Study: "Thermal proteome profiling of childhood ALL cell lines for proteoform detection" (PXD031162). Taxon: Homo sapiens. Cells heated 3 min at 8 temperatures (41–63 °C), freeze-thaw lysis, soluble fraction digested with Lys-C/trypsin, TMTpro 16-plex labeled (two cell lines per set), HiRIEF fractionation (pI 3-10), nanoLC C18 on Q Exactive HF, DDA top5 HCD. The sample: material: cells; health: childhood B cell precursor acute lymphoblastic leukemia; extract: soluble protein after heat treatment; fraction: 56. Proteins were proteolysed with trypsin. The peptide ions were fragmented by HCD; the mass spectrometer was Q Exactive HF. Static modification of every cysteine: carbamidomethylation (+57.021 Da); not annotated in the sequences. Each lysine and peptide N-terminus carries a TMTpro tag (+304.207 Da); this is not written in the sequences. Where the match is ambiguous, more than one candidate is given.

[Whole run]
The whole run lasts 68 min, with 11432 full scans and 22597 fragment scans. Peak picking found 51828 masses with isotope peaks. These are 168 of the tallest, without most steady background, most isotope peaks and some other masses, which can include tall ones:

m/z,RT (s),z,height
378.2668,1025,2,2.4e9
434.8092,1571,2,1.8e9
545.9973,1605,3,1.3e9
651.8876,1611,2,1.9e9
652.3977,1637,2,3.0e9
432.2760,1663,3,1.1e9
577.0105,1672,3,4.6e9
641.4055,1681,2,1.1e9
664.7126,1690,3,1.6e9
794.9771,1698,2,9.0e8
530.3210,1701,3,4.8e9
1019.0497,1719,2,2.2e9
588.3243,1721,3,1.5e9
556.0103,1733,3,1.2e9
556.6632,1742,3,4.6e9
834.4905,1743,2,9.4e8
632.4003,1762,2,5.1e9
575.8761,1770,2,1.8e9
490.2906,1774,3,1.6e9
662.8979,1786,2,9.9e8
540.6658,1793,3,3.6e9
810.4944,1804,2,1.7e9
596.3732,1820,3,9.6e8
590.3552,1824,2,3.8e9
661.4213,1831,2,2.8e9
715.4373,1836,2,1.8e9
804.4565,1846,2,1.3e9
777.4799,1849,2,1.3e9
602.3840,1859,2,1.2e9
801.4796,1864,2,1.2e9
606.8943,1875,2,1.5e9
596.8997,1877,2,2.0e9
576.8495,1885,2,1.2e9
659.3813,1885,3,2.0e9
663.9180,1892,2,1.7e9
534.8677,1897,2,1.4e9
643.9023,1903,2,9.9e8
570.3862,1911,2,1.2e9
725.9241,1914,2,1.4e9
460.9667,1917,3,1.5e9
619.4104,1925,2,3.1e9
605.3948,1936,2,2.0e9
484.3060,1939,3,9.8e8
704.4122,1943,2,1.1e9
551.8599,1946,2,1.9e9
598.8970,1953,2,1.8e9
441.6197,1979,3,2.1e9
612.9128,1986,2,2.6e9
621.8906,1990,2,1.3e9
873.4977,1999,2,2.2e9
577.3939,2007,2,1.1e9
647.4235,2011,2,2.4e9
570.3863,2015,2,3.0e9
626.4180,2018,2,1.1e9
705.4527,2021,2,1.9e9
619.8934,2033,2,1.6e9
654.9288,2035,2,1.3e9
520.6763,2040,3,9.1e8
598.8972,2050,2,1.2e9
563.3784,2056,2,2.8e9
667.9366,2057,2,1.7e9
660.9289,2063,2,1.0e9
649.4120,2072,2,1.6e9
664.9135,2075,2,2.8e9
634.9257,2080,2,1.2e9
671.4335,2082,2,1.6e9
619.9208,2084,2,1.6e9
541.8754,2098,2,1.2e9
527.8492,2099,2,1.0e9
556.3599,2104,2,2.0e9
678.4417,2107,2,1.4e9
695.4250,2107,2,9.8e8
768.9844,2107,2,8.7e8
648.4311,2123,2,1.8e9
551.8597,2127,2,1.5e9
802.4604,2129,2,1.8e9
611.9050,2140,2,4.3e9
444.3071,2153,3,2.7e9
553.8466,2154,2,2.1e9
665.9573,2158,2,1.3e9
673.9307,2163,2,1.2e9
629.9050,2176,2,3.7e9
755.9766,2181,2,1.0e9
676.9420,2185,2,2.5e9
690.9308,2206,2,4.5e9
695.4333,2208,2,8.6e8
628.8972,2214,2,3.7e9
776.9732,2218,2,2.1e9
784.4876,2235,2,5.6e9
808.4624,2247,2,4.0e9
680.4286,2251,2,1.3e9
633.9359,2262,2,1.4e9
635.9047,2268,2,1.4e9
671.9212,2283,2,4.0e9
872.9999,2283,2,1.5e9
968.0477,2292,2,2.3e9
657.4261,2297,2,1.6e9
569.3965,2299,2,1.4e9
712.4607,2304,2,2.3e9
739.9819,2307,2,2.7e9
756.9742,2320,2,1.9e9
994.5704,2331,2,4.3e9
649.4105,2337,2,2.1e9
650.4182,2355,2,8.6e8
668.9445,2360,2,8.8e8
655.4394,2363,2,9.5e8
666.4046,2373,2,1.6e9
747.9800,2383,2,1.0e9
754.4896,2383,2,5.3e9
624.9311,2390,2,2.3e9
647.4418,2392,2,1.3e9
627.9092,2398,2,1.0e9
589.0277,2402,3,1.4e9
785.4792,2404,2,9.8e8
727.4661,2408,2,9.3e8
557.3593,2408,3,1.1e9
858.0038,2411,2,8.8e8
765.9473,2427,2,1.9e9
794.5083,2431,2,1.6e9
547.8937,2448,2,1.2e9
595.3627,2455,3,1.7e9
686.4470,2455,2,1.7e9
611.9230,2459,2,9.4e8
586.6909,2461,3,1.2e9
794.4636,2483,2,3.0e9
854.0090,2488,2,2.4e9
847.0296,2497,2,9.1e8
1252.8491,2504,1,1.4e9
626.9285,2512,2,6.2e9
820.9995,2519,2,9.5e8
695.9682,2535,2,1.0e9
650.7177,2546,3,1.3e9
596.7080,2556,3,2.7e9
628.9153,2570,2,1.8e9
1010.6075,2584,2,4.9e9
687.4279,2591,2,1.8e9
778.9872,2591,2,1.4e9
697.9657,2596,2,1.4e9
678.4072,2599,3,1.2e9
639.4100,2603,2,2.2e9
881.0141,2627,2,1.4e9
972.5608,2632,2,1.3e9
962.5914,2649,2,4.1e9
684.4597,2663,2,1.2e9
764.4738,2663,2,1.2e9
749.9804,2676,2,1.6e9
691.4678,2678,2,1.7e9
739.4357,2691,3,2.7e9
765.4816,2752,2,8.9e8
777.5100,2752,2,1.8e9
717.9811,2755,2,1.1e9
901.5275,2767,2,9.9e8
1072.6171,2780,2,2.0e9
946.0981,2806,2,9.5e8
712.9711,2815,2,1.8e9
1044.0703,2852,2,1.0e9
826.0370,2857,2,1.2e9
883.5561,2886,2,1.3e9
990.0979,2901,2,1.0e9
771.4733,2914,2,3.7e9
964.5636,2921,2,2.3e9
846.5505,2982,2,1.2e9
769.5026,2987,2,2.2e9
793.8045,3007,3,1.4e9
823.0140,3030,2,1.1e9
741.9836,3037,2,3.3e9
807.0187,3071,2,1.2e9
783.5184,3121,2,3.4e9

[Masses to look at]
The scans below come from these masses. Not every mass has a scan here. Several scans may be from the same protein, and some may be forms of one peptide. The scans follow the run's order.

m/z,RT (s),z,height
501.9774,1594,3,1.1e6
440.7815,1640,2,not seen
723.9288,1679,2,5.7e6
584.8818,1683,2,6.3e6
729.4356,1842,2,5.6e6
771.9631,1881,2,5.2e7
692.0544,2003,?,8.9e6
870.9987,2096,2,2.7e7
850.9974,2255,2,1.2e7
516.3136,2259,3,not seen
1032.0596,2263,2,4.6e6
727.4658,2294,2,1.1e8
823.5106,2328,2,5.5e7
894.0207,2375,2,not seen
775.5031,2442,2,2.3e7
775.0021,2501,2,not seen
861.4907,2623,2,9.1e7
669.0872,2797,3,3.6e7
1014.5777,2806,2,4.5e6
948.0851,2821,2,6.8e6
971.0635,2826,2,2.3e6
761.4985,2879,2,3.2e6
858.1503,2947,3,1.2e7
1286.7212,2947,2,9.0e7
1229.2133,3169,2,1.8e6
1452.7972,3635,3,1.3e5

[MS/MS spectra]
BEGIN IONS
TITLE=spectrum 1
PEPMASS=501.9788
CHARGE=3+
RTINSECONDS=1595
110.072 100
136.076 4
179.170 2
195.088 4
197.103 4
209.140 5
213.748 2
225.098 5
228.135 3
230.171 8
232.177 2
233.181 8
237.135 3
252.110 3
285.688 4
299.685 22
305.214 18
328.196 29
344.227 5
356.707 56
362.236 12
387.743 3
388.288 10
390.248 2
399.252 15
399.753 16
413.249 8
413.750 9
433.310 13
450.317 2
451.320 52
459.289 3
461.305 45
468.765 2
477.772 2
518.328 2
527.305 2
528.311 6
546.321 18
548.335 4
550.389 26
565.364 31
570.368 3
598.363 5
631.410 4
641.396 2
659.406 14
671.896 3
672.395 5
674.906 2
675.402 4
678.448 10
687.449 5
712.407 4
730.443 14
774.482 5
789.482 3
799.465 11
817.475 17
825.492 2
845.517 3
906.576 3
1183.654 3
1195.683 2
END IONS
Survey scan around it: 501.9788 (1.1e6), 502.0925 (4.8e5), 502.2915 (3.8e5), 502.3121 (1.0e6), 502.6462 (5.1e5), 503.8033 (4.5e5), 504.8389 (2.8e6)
Explained peaks:
451.320  y1 +K
550.389  y2 +V
687.449  y3 +H
344.227  y3²⁺
774.482  y4 +S
387.743  y4²⁺
845.517  y5 +A
459.289  b2 +PG
546.321  b3 +S
659.406  b4 +L
730.443  b5 +A
817.475  b6 +S
477.772  b7²⁺ +H
527.305  b8²⁺ +V
433.310  y1-H2O
528.311  b3-H2O
641.396  b4-H2O
799.465  b6-H2O
468.765  b7-H2O²⁺
518.328  a3
631.410  a4
789.482  a6
197.103  internal SH-CO
209.140  internal HV-CO
225.098  internal SH
237.135  internal HV
110.072  Imm-H
305.214  intact tag
ID: PGSLASHVK (confident)
Protein: Cyclin-dependent kinase 1 (CDK1, P06493)

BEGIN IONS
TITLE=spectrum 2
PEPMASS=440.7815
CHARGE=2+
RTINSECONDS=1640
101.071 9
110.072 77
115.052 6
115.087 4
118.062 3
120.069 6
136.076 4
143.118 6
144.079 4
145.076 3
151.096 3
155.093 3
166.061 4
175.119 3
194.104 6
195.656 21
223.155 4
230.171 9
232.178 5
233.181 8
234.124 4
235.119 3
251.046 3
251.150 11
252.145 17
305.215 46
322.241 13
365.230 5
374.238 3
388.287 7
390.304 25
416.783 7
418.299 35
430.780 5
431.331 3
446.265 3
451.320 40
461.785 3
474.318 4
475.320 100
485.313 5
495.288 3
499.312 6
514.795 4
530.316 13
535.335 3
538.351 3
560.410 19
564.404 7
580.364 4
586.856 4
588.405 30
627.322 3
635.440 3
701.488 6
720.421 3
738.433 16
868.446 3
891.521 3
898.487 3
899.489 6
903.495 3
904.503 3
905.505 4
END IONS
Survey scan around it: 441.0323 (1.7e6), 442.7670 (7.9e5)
Explained peaks: none
ID: no peptide assigned

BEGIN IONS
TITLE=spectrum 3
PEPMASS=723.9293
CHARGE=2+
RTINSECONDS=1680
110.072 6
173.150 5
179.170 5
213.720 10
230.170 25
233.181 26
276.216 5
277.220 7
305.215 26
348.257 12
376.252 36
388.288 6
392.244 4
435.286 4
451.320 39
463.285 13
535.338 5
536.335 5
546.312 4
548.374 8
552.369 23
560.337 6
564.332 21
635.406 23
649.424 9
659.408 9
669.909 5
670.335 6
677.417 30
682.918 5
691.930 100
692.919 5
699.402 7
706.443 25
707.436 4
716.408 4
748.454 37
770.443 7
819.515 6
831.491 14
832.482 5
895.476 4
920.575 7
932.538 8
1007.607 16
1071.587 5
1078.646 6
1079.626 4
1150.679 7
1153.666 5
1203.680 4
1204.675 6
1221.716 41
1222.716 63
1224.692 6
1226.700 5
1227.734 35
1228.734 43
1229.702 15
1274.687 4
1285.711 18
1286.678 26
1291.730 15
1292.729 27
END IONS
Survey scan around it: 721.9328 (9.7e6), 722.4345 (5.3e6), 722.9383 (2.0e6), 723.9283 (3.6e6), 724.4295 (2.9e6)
Explained peaks:
451.320  y1 +K
552.369  y2 +T
699.402  y3 +M[+15.9949]
770.443  y4 +A
376.252  b1 +A
463.285  b2 +S
564.332  b3 +T
677.417  b4 +L
748.454  b5 +A
535.338  y2-NH3
635.406  y3-CH4SO
706.443  y4-CH4SO
920.575  y6-CH4SO
1007.607  y7-CH4SO
659.408  b4-H2O
831.491  b6-CH4SO
932.538  b7-CH4SO
348.257  a1
435.286  a2
536.335  a3
649.424  a4
691.930  prec-CH4SO²⁺
305.215  intact tag
ID: ASTLAM[+15.9949]TK (confident)
Protein: Golgin subfamily A member 3 (GOLGA3, Q08378)

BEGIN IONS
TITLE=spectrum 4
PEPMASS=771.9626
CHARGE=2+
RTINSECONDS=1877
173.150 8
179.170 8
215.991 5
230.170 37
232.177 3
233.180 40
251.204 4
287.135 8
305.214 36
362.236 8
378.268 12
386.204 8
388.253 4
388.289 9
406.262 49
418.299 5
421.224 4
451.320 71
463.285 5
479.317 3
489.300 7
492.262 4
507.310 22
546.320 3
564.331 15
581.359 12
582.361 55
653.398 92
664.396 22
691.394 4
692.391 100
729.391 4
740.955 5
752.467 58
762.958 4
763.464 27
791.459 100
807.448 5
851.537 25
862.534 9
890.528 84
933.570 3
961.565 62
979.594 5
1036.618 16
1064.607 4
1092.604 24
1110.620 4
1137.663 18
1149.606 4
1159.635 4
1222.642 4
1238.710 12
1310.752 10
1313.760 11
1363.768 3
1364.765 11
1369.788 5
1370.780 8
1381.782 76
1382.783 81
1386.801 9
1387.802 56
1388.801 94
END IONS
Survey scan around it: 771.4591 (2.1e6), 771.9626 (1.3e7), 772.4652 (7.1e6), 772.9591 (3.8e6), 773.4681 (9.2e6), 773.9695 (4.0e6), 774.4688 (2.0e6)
Explained peaks:
451.320  y1 +K
582.361  y2 +M
653.398  y3 +A
752.467  y4 +V
851.537  y5 +V
979.594  y6 +Q
1036.618  y7 +G
1137.663  y8 +T
406.262  b1 +T
507.310  b2 +T
564.331  b3 +G
692.391  b4 +Q
791.459  b5 +V
890.528  b6 +V
961.565  b7 +A
1092.604  b8 +M
489.300  b2-H2O
546.320  b3-H2O
378.268  a1
479.317  a2
664.396  a4
763.464  a5
862.534  a6
933.570  a7
1064.607  a8
762.958  prec-H2O²⁺
287.135  internal TGQ
386.204  internal TGQV
305.214  intact tag
ID: TTGQVVAMK (confident)
Protein: Cyclin-dependent kinase 1 (CDK1, P06493)

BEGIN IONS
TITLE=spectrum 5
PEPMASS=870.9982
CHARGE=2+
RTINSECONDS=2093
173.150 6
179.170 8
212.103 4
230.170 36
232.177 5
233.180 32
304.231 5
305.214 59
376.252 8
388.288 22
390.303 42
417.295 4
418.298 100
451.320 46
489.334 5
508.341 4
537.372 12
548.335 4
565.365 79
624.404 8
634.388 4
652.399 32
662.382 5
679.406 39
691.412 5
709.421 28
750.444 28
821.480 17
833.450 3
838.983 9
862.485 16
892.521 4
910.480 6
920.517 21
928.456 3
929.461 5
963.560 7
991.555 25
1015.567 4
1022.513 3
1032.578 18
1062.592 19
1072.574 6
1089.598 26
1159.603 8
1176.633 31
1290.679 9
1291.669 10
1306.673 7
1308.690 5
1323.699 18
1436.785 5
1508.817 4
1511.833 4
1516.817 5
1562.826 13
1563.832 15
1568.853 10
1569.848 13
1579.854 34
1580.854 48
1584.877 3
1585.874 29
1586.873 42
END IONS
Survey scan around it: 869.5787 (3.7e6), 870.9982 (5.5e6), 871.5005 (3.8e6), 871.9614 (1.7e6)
Explained peaks:
451.320  y1 +K
679.406  y3 +NN
750.444  y4 +A
821.480  y5 +A
1032.578  y7 +PN
1089.598  y8 +G
1323.699  y10 +FS
418.298  b1 +L
565.365  b2 +F
652.399  b3 +S
709.421  b4 +G
920.517  b6 +PN
991.555  b7 +A
1062.592  b8 +A
1176.633  b9 +N
1290.679  b10 +N
548.335  y2-NH3
662.382  y3-NH3
1072.574  y8-NH3
1306.673  y10-NH3
634.388  b3-H2O
691.412  b4-H2O
1159.603  b9-NH3
390.303  a1
537.372  a2
624.404  a3
892.521  a6
963.560  a7
862.485  prec-NH3²⁺
212.103  internal PN
305.214  intact tag
ID: LFSGPNAANNK (confident)
Protein: Spermatid perinuclear RNA-binding protein (STRBP, Q96SI9)

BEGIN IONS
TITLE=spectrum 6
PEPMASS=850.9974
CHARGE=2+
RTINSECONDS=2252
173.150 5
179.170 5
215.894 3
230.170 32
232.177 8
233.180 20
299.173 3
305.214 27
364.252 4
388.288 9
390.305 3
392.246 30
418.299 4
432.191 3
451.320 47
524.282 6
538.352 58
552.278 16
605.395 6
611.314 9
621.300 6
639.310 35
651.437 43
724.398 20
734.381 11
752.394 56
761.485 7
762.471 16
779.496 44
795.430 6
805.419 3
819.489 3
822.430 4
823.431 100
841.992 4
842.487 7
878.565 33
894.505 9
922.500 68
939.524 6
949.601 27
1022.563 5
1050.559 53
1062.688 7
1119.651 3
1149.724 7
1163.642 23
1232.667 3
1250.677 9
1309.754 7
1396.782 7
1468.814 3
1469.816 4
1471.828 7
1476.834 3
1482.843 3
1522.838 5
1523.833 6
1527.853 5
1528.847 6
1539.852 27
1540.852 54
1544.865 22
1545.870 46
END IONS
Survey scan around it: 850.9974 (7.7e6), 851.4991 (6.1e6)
Explained peaks:
451.320  y1 +K
538.352  y2 +S
651.437  y3 +L
779.496  y4 +Q
878.565  y5 +V
949.601  y6 +A
1062.688  y7 +L
1149.724  y8 +S
1309.754  y9 +C
392.246  b1 +S
552.278  b2 +C
639.310  b3 +S
752.394  b4 +L
823.431  b5 +A
922.500  b6 +V
1050.559  b7 +Q
1163.642  b8 +L
1250.677  b9 +S
761.485  y4-H2O
762.471  y4-NH3
621.300  b3-H2O
734.381  b4-H2O
805.419  b5-H2O
1232.667  b9-H2O
364.252  a1
524.282  a2
611.314  a3
724.398  a4
894.505  a6
1022.563  a7
841.992  prec-H2O²⁺
842.487  prec-NH3²⁺
299.173  internal AVQ
432.191  internal CSLA
305.214  intact tag
ID: SCSLAVQLSK (confident)
Protein: ATPase GET3 (GET3, O43681)

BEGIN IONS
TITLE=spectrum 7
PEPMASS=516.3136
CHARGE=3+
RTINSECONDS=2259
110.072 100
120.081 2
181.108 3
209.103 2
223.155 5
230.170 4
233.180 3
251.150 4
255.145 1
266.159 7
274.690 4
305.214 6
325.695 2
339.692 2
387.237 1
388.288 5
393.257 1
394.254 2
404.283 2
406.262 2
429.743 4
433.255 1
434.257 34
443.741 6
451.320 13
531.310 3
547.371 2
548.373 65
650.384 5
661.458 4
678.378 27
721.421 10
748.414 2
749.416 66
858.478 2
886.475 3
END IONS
Explained peaks: none
ID: no reliable match

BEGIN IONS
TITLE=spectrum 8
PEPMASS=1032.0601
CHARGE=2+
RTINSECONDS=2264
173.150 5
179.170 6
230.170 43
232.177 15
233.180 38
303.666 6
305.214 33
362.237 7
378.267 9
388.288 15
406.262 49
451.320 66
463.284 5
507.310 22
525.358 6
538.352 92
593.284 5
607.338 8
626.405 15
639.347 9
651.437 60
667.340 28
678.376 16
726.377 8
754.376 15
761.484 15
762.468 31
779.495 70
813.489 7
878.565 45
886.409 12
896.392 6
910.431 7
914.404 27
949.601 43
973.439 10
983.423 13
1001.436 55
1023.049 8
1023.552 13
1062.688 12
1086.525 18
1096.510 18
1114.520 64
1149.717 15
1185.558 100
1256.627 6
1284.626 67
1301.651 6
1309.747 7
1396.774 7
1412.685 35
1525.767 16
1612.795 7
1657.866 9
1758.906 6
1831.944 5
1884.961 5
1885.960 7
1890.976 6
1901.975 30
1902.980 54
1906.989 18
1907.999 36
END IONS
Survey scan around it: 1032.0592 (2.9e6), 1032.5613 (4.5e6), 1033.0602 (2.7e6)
Relative to scan 6, this peptide measures about 362.13 Da heavier. Shared peaks include scan 6's y2, y3, y4, y5, y6, y7, y8 and y9. Moved by the same mass: scan 6's b1 to 754.376 (b4 here), b2 to 914.404 (b5 here), b3 to 1001.436 (b6 here), b4 to 1114.520 (b7 here), b5 to 1185.558 (b8 here).
Explained peaks:
451.320  y1 +K
538.352  y2 +S
651.437  y3 +L
779.495  y4 +Q
878.565  y5 +V
949.601  y6 +A
1062.688  y7 +L
1149.717  y8 +S
1309.747  y9 +C
1396.774  y10 +S
1657.866  y12 +TC
406.262  b1 +T
507.310  b2 +T
667.340  b3 +C
754.376  b4 +S
914.404  b5 +C
1001.436  b6 +S
1114.520  b7 +L
1185.558  b8 +A
1284.626  b9 +V
1412.685  b10 +Q
1525.767  b11 +L
1612.795  b12 +S
761.484  y4-H2O
762.468  y4-NH3
896.392  b5-H2O
983.423  b6-H2O
1096.510  b7-H2O
378.267  a1
639.347  a3
726.377  a4
886.409  a5
973.439  a6
1086.525  a7
1256.627  a9
1023.049  prec-H2O²⁺
1023.552  prec-NH3²⁺
305.214  intact tag
ID: TTCSCSLAVQLSK (confident)
Protein: ATPase GET3 (GET3, O43681)

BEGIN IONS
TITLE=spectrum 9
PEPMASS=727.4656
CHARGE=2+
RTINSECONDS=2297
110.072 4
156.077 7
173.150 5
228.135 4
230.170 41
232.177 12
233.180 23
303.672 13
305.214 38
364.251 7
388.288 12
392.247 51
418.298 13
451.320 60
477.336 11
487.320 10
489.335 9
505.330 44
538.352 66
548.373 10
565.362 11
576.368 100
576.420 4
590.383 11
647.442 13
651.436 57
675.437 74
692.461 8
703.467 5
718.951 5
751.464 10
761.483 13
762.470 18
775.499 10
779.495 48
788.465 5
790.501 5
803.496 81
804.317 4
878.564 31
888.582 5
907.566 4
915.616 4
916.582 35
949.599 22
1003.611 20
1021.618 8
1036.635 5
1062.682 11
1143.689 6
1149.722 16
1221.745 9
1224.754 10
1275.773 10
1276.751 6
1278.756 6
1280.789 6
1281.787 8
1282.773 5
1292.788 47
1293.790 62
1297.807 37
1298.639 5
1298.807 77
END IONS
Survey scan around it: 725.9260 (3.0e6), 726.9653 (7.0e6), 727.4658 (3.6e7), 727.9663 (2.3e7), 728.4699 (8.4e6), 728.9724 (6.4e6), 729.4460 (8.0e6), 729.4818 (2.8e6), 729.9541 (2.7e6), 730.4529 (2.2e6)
Against scan 6, the neutral mass is about 247.06 Da lighter. Shared peaks include that scan's b1, y1, y2, y3, y4, y5, y6 and y7. Shifted by that mass: scan 6's b4 to 505.330 (b2 here), b5 to 576.368 (b3 here), b6 to 675.437 (b4 here), b7 to 803.496 (b5 here), b8 to 916.582 (b6 here).
Explained peaks:
451.320  y1 +K
538.352  y2 +S
651.436  y3 +L
779.495  y4 +Q
878.564  y5 +V
949.599  y6 +A
1062.682  y7 +L
392.247  b1 +S
505.330  b2 +L
576.368  b3 +A
675.437  b4 +V
803.496  b5 +Q
916.582  b6 +L
1003.611  b7 +S
761.483  y4-H2O
762.470  y4-NH3
487.320  b2-H2O
364.251  a1
477.336  a2
548.373  a3
647.442  a4
775.499  a5
888.582  a6
718.951  prec-NH3²⁺
228.135  internal VQ
305.214  intact tag
ID: SLAVQLSK (confident)
Protein: ATPase GET3 (GET3, O43681)

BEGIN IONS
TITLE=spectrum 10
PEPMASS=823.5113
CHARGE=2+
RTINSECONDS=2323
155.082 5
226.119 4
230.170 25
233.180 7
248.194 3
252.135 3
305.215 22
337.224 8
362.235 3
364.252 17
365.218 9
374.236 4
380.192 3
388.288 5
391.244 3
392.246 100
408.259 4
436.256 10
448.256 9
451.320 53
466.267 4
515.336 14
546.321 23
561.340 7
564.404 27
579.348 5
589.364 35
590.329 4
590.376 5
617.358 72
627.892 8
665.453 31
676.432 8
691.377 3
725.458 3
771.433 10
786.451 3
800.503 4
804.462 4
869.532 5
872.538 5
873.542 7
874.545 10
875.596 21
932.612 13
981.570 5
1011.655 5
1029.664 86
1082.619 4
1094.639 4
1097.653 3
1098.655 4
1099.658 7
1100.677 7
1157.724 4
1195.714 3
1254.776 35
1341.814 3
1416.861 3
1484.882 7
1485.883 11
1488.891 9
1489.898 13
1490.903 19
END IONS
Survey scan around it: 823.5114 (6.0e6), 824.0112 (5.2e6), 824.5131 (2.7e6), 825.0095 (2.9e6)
Explained peaks:
451.320  y1 +K
564.404  y2 +L
665.453  y3 +T
875.596  y5 +PL
932.612  y6 +G
1029.664  y7 +P
515.336  y7²⁺
1157.724  y9 +GA
1254.776  y10 +P
627.892  y10²⁺
392.246  b1 +S
546.321  b3 +PG
617.358  b4 +A
771.433  b6 +PG
981.570  b8 +PL
1082.619  b9 +T
1011.655  y7-H2O
364.252  a1
589.364  a4
155.082  internal PG
226.119  internal PGA
252.135  internal PGP
365.218  internal PGPL
380.192  internal PGAPG
466.267  internal PGPLT
579.348  internal PGPLTL
305.215  intact tag
ID: SPGAPGPLTLK (confident)
Protein: Zyxin (ZYX, Q15942)

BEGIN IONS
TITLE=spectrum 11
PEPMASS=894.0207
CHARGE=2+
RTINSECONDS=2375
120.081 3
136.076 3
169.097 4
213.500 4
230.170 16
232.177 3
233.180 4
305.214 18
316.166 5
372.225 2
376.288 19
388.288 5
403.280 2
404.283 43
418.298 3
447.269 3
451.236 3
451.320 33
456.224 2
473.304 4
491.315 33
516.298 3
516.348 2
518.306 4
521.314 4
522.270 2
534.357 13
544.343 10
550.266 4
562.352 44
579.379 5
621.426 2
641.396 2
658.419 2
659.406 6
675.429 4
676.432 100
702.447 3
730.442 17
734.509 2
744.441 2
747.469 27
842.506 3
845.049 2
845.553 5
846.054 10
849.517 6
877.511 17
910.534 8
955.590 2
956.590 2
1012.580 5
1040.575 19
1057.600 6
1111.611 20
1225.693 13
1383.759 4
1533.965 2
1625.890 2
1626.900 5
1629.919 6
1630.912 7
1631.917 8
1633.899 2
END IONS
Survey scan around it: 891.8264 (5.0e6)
Explained peaks:
451.320  y1 +K
579.379  y2 +Q
676.432  y3 +P
747.469  y4 +A
910.534  y5 +Y
1057.600  y6 +F
1225.693  y8 +PA
1383.759  y10 +SA
404.283  b1 +V
491.315  b2 +S
562.352  b3 +A
659.406  b4 +P
730.442  b5 +A
877.511  b6 +F
1040.575  b7 +Y
1111.611  b8 +A
658.419  y3-H2O
473.304  b2-H2O
544.343  b3-H2O
641.396  b4-H2O
376.288  a1
534.357  a3
702.447  a5
849.517  a6
1012.580  a7
169.097  internal AP
316.166  internal PAF
550.266  internal PAFYA
120.081  Imm-F
136.076  Imm-Y
305.214  intact tag
ID: VSAPAFYAPQK (confident)
Protein: Zyxin (ZYX, Q15942)

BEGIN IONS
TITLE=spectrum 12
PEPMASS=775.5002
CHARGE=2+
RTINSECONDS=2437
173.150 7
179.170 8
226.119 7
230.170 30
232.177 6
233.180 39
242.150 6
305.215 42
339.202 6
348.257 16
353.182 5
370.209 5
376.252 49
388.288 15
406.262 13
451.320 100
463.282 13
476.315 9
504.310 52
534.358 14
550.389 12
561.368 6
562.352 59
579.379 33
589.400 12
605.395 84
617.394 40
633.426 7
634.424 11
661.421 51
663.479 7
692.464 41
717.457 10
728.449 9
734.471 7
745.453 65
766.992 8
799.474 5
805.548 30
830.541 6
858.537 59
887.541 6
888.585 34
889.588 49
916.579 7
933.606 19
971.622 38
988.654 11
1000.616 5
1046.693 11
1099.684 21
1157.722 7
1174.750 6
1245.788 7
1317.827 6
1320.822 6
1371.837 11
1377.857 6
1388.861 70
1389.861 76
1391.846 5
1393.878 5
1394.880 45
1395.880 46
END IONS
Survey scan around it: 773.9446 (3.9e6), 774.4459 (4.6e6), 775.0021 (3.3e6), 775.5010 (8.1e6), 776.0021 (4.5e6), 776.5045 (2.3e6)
Explained peaks:
451.320  y1 +K
579.379  y2 +Q
692.464  y3 +L
805.548  y4 +L
933.606  y5 +Q
1046.693  y6 +L
1174.750  y7 +Q
376.252  b1 +A
504.310  b2 +Q
617.394  b3 +L
745.453  b4 +Q
858.537  b5 +L
971.622  b6 +L
1099.684  b7 +Q
561.368  y2-H2O
562.352  y2-NH3
916.579  y5-NH3
1157.722  y7-NH3
348.257  a1
476.315  a2
589.400  a3
717.457  a4
830.541  a5
766.992  prec-NH3²⁺
242.150  internal QL
370.209  internal QLQ
305.215  intact tag
ID: AQLQLLQK (confident)
Protein: Golgin subfamily A member 3 (GOLGA3, Q08378)

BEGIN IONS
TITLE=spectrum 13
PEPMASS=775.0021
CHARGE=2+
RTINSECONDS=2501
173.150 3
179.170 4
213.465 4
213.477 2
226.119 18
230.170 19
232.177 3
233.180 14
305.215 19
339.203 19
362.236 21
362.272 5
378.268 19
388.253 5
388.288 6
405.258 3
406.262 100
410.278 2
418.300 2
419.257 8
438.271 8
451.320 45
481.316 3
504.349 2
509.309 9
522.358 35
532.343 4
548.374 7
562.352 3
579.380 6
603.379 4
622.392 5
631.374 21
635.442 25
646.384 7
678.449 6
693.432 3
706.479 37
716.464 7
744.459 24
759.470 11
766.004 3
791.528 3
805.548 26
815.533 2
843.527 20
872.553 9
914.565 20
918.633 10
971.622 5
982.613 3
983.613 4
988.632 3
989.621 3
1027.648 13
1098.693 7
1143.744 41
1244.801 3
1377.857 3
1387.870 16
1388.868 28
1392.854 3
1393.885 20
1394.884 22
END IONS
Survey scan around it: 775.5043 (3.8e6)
Explained peaks:
451.320  y1 +K
522.358  y2 +A
635.442  y3 +L
706.479  y4 +A
805.548  y5 +V
918.633  y6 +I
1143.744  y8 +PQ
406.262  b1 +T
631.374  b3 +PQ
744.459  b4 +I
843.527  b5 +V
914.565  b6 +A
1027.648  b7 +L
1098.693  b8 +A
504.349  y2-H2O
378.268  a1
603.379  a3
716.464  a4
815.533  a5
766.004  prec-H2O²⁺
226.119  internal PQ
339.203  internal PQI
438.271  internal PQIV
509.309  internal PQIVA
622.392  internal PQIVAL
305.215  intact tag
ID: TPQIVALAK (confident)
Protein: Phosphatidylinositol-3,5-bisphosphate 3-phosphatase MTMR3 (MTMR3, Q13615) (or a close relative)
Likely interfering peptide: NINLIVQK [z=2] - b2 532.343, y2 579.380, b3 646.384, y3 678.449, b4 759.470, y4 791.528, b5 872.553, b6 971.622

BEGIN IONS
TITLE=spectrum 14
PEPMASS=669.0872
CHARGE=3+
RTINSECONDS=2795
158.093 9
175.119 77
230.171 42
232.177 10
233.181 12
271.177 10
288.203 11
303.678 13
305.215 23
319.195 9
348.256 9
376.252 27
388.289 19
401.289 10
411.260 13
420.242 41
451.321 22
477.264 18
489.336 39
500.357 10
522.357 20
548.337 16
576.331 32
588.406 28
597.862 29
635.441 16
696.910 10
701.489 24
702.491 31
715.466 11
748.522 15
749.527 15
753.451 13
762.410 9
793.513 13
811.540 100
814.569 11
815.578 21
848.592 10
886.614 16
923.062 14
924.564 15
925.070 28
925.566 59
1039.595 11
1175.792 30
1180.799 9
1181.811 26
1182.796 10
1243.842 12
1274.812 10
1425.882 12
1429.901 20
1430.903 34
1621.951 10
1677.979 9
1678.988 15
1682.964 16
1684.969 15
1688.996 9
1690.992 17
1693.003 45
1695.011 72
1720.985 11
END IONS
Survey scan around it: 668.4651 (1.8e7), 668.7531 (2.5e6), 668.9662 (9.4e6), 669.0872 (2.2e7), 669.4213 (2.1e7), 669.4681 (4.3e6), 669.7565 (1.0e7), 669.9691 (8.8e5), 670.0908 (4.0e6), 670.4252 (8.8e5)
Explained peaks:
175.119  y1 +R
288.203  y2 +L
401.289  y3 +I
500.357  y4 +V
811.540  y7 +PTL
1243.842  y8 +K
715.466  y9²⁺ +W
793.513  y11²⁺ +GV
420.242  b1 +D
477.264  b2 +G
576.331  b3 +V
762.410  b4 +W
597.862  b5²⁺ +K
696.910  b7²⁺ +PT
753.451  b8²⁺ +L
158.093  y1-NH3
271.177  y2-NH3
548.337  a3
411.260  internal PTLV
305.215  intact tag
ID: DGVWKPTLVILR (confident)
Protein: Actin-related protein 2/3 complex subunit 1A (ARPC1A, Q92747)

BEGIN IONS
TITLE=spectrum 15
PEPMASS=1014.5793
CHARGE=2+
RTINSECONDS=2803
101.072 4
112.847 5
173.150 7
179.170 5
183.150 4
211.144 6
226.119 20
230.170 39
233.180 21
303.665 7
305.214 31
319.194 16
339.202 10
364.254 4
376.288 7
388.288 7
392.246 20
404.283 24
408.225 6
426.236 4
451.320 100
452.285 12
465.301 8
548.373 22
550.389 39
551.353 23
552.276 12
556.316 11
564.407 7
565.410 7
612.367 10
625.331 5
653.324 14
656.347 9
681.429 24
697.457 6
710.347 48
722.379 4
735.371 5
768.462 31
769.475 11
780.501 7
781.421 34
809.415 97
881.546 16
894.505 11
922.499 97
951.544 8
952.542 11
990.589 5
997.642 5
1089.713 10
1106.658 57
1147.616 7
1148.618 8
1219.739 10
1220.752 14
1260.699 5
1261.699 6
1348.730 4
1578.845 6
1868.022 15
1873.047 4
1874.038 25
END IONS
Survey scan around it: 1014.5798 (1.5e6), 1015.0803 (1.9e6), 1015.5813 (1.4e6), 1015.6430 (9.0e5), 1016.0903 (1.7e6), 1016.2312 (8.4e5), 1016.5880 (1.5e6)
Explained peaks:
451.320  y1 +K
550.389  y2 +V
681.429  y3 +M
768.462  y4 +S
881.546  y5 +L
1106.658  y7 +PQ
1219.739  y8 +L
392.246  b1 +S
552.276  b2 +C
653.324  b3 +T
710.347  b4 +G
809.415  b5 +V
922.499  b6 +L
1147.616  b8 +PQ
1260.699  b9 +L
364.254  a1
625.331  a3
781.421  a5
894.505  a6
183.150  internal LP-CO
211.144  internal LP
226.119  internal PQ
339.202  internal LPQ
426.236  internal PQLS
452.285  internal LPQL
656.347  internal PQLSMV
101.072  Imm-Q
305.214  intact tag
1148.618  b8 M+1
1220.752  y8 M+1
1261.699  b9 M+1
ID: SCTGVLPQLSMVK (confident)
Protein: DNA replication licensing factor MCM2 (MCM2, P49736)

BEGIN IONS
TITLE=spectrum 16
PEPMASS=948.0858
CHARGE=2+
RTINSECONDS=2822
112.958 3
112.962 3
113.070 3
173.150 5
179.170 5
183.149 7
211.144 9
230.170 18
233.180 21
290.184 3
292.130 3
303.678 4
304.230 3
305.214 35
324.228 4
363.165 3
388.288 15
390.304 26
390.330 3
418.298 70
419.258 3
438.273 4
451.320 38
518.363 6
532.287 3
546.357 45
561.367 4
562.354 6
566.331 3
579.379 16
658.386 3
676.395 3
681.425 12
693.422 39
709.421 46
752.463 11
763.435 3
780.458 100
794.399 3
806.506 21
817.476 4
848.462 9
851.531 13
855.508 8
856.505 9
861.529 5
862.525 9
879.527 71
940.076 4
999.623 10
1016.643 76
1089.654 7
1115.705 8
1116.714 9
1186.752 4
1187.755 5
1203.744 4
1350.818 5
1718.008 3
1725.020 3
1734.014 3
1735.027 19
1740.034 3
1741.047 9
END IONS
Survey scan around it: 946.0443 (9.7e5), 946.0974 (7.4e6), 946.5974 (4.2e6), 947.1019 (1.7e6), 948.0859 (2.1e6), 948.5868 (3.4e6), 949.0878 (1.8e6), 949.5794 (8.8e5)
Explained peaks:
451.320  y1 +K
579.379  y2 +Q
693.422  y3 +N
806.506  y4 +I
1016.643  y6 +PI
1115.705  y7 +V
1186.752  y8 +A
418.298  b1 +L
546.357  b2 +Q
709.421  b3 +Y
780.458  b4 +A
879.527  b5 +V
1089.654  b7 +PI
561.367  y2-H2O
562.354  y2-NH3
676.395  y3-NH3
999.623  y6-NH3
763.435  b4-NH3
390.304  a1
518.363  a2
681.425  a3
752.463  a4
851.531  a5
183.149  internal PI-CO
211.144  internal PI
292.130  internal QY
324.228  internal PII
363.165  internal QYA
438.273  internal PIIN
566.331  internal PIINQ
305.214  intact tag
1116.714  y7 M+1
ID: LQYAVPIINQK (confident)
Protein: Kinesin-like protein KIF13B (KIF13B, Q9NQT8)

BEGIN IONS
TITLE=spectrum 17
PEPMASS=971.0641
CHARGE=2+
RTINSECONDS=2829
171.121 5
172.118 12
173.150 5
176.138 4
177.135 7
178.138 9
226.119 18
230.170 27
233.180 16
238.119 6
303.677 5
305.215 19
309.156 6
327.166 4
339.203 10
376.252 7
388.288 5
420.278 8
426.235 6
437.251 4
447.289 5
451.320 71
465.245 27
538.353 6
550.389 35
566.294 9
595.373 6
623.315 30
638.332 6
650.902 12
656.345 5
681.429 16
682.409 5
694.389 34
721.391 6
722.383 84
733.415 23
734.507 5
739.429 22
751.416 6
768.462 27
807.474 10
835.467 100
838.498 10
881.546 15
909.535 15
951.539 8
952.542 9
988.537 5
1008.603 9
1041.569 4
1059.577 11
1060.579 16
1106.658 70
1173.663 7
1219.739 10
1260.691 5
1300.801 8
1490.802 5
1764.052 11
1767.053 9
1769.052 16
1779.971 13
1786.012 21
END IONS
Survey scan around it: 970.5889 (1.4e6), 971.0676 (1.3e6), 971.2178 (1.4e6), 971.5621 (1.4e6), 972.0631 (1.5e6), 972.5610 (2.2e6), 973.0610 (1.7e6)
Against scan 15, the neutral mass is about 87.03 Da lighter. Shared peaks include that scan's y1, y2, y3, y4, y5, y7 and y8. Shifted by that mass: that scan's b2 to 465.245 (b1 here), b3 to 566.294 (b2 here), b4 to 623.315 (b3 here), b5 to 722.383 (b4 here), b6 to 835.467 (b5 here).
Explained peaks:
451.320  y1 +K
550.389  y2 +V
681.429  y3 +M
768.462  y4 +S
881.546  y5 +L
1106.658  y7 +PQ
1219.739  y8 +L
465.245  b1 +C
566.294  b2 +T
623.315  b3 +G
722.383  b4 +V
835.467  b5 +L
1060.579  b7 +PQ
1173.663  b8 +L
1260.691  b9 +S
1490.802  b11 +MV
1300.801  y9-H2O
650.902  y9-H2O²⁺
437.251  a1
694.389  a4
807.474  a5
226.119  internal PQ
339.203  internal LPQ
426.235  internal PQLS
656.345  internal PQLSMV
305.215  intact tag
ID: CTGVLPQLSMVK (confident)
Protein: DNA replication licensing factor MCM2 (MCM2, P49736)

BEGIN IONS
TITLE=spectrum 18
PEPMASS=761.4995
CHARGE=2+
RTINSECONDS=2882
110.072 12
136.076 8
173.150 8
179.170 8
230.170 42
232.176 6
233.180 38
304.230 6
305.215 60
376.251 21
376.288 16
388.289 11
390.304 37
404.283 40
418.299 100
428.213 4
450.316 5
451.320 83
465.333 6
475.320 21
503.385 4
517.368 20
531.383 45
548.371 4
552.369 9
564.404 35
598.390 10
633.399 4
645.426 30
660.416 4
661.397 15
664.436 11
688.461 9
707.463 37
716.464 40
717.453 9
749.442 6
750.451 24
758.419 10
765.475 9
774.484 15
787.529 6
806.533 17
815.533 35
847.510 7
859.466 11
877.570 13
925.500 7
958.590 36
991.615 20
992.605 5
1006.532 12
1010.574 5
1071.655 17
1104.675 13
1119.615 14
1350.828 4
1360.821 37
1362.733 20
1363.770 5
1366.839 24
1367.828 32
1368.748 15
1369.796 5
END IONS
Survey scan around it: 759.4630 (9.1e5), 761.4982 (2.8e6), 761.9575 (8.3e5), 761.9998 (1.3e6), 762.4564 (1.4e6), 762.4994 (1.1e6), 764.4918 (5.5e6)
Explained peaks:
451.320  y1 +K
564.404  y2 +L
707.463  y3 +E[+14.0157]
806.533  y4 +V
877.570  y5 +A
991.615  y6 +N
418.299  b1 +L
531.383  b2 +I
645.426  b3 +N
716.464  b4 +A
815.533  b5 +V
958.590  b6 +E[+14.0157]
390.304  a1
503.385  a2
428.213  internal NAVE[+14.0157]
305.215  intact tag
ID: LINAVE[+14.0157]LK (probable)
Protein: Methionine--tRNA ligase, cytoplasmic (MARS1, P56192)

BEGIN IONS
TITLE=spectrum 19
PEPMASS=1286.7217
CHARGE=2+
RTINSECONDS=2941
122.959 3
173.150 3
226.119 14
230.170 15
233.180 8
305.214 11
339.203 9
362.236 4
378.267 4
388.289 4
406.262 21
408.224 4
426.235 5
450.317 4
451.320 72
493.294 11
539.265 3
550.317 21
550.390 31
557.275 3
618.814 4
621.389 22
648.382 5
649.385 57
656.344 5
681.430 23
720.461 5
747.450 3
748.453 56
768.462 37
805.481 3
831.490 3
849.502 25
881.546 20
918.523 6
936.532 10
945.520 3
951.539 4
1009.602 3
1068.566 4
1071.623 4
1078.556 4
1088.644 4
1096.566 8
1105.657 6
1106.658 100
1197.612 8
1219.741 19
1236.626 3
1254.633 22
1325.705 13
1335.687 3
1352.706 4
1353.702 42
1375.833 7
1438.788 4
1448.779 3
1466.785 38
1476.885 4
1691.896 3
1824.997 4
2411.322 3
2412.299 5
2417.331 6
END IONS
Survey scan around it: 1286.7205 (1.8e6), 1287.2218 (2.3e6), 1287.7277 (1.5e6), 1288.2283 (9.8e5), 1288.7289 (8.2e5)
Relative to scan 15, this peptide measures about 544.28 Da heavier. The peaks in common include scan 15's y1, y2, y3, y4, y5, y7 and y8. Moved by the same mass: scan 15's b1 to 936.532 (b7 here), b2 to 1096.566 (b8 here), b3 to 1197.612 (b9 here), b4 to 1254.633 (b10 here), b5 to 1353.702 (b11 here).
Explained peaks:
451.320  y1 +K
550.390  y2 +V
681.430  y3 +M
768.462  y4 +S
881.546  y5 +L
1009.602  y6 +Q
1106.658  y7 +P
1219.741  y8 +L
1375.833  y10 +GV
1476.885  y11 +T
1824.997  y14 +TSC
406.262  b1 +T
493.294  b2 +S
550.317  b3 +G
649.385  b4 +V
748.453  b5 +V
849.502  b6 +T
936.532  b7 +S
1096.566  b8 +C
1197.612  b9 +T
1254.633  b10 +G
1353.702  b11 +V
1466.785  b12 +L
1691.896  b14 +PQ
1088.644  y7-H2O
831.490  b6-H2O
918.523  b7-H2O
1078.556  b8-H2O
1236.626  b10-H2O
1335.687  b11-H2O
1448.779  b12-H2O
378.267  a1
621.389  a4
720.461  a5
1068.566  a8
1325.705  a11
1438.788  a12
226.119  internal PQ
339.203  internal LPQ
426.235  internal PQLS
557.275  internal PQLSM
656.344  internal PQLSMV
305.214  intact tag
ID: TSGVVTSCTGVLPQLSMVK (confident)
Protein: DNA replication licensing factor MCM2 (MCM2, P49736)

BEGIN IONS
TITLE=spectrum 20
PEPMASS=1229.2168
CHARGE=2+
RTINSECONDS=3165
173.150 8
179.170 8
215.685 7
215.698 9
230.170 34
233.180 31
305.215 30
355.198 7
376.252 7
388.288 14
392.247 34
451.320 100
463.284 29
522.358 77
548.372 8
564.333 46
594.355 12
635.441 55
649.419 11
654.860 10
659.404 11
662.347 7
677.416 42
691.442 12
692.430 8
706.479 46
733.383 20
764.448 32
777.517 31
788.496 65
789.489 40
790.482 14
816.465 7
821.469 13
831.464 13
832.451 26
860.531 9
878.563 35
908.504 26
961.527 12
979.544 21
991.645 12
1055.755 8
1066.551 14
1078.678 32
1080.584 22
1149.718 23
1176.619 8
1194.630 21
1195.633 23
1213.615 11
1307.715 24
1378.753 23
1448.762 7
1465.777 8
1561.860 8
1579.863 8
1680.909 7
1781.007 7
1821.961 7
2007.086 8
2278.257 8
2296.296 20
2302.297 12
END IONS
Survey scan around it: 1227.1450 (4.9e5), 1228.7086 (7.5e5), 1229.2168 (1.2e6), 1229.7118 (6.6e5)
Explained peaks:
451.320  y1 +K
522.358  y2 +A
635.441  y3 +L
706.479  y4 +A
777.517  y5 +A
878.563  y6 +T
991.645  y7 +L
1078.678  y8 +S
1149.718  y9 +A
392.247  b1 +S
463.284  b2 +A
564.333  b3 +T
677.416  b4 +L
764.448  b5 +S
821.469  b6 +G
908.504  b7 +S
979.544  b8 +A
1080.584  b9 +T
1194.630  b10 +N
1307.715  b11 +L
1378.753  b12 +A
1465.777  b13 +S
659.404  b4-H2O
961.527  b8-H2O
1176.619  b10-H2O
1448.762  b13-NH3
649.419  a4
305.215  intact tag
1195.633  b10 M+1
ID: SATLSGSATNLASLTAALAK selected as M+1 (confident)
Protein: Kinesin-like protein KIF13B (KIF13B, Q9NQT8)

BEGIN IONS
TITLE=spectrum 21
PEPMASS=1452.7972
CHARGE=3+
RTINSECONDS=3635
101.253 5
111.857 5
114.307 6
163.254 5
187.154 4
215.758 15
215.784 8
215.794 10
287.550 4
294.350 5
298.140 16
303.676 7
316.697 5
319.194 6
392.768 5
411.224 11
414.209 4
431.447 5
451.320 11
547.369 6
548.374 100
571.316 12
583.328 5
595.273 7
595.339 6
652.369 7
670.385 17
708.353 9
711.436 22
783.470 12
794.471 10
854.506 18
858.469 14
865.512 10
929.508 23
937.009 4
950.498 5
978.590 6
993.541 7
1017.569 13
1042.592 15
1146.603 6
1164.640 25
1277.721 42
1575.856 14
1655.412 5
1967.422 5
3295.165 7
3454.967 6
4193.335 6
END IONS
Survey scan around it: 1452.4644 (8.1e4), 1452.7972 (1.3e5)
Explained peaks:
451.320  y1 +K
548.374  y2 +P
711.436  y3 +Y
858.469  y4 +M[+15.9949]
929.508  y5 +A
1042.592  y6 +L
571.316  b2 +EH
670.385  b3 +V
783.470  b4 +L
854.506  b5 +A
1017.569  b6 +Y
1164.640  b7 +F
1277.721  b8 +L
794.471  y4-CH4SO
865.512  y5-CH4SO
978.590  y6-CH4SO
652.369  b3-H2O
298.140  internal PEA
411.224  internal LPEA
595.273  internal PEAPAE
ID: EHVLAYFLPEAPAELLQIFDEAALEVVLAM[+15.9949]YPK selected as M+2 (probable)
Protein: DNA replication licensing factor MCM2 (MCM2, P49736)

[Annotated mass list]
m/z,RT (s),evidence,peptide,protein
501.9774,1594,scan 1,PGSLASHVK,CDK1
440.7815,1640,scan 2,no label,-
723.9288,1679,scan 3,ASTLAM[+15.9949]TK,GOLGA3
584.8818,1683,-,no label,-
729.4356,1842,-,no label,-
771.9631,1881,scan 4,TTGQVVAMK,CDK1
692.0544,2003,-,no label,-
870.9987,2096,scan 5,LFSGPNAANNK,STRBP
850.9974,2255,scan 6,SCSLAVQLSK,GET3
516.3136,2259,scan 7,no label,-
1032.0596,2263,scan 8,TTCSCSLAVQLSK,GET3
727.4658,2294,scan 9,SLAVQLSK,GET3
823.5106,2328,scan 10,SPGAPGPLTLK,ZYX
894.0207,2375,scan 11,VSAPAFYAPQK,ZYX
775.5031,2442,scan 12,AQLQLLQK,GOLGA3
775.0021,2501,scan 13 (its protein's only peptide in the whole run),TPQIVALAK,MTMR3 (or a close relative) (rests on one peptide)
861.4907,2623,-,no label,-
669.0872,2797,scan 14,DGVWKPTLVILR,ARPC1A
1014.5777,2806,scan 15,SCTGVLPQLSMVK,MCM2
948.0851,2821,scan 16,LQYAVPIINQK,KIF13B
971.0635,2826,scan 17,CTGVLPQLSMVK,MCM2
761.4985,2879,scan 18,LINAVE[+14.0157]LK,MARS1
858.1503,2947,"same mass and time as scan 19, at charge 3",TSGVVTSCTGVLPQLSMVK,MCM2
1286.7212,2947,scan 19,TSGVVTSCTGVLPQLSMVK,MCM2
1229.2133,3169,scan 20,SATLSGSATNLASLTAALAK selected as M+1,KIF13B
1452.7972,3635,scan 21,EHVLAYFLPEAPAELLQIFDEAALEVVLAM[+15.9949]YPK selected as M+2,MCM2

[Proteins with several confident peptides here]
- Scans 1 and 4: 2 peptides of Cyclin-dependent kinase 1 (CDK1, P06493). These scans cover residues 25-33 and 246-254 of its 297 residues.
- Scans 3 and 12: 2 peptides of Golgin subfamily A member 3 (GOLGA3, Q08378). These scans cover residues 201-208 and 1263-1270 of its 1498 residues.
- Scans 6, 8 and 9: 3 peptides of ATPase GET3 (GET3, O43681). These scans cover residues 51-63 of its 348 residues.
- Scans 10 and 11: 2 peptides of Zyxin (ZYX, Q15942). These scans cover residues 14-24 and 344-354 of its 572 residues.
- Scans 15, 17, 19 and 21: 4 peptides of DNA replication licensing factor MCM2 (MCM2, P49736). These scans cover residues 241-273 and 308-326 of its 904 residues.
- Scans 16 and 20: 2 peptides of Kinesin-like protein KIF13B (KIF13B, Q9NQT8). These scans cover residues 816-826 and 1791-1810 of its 1826 residues.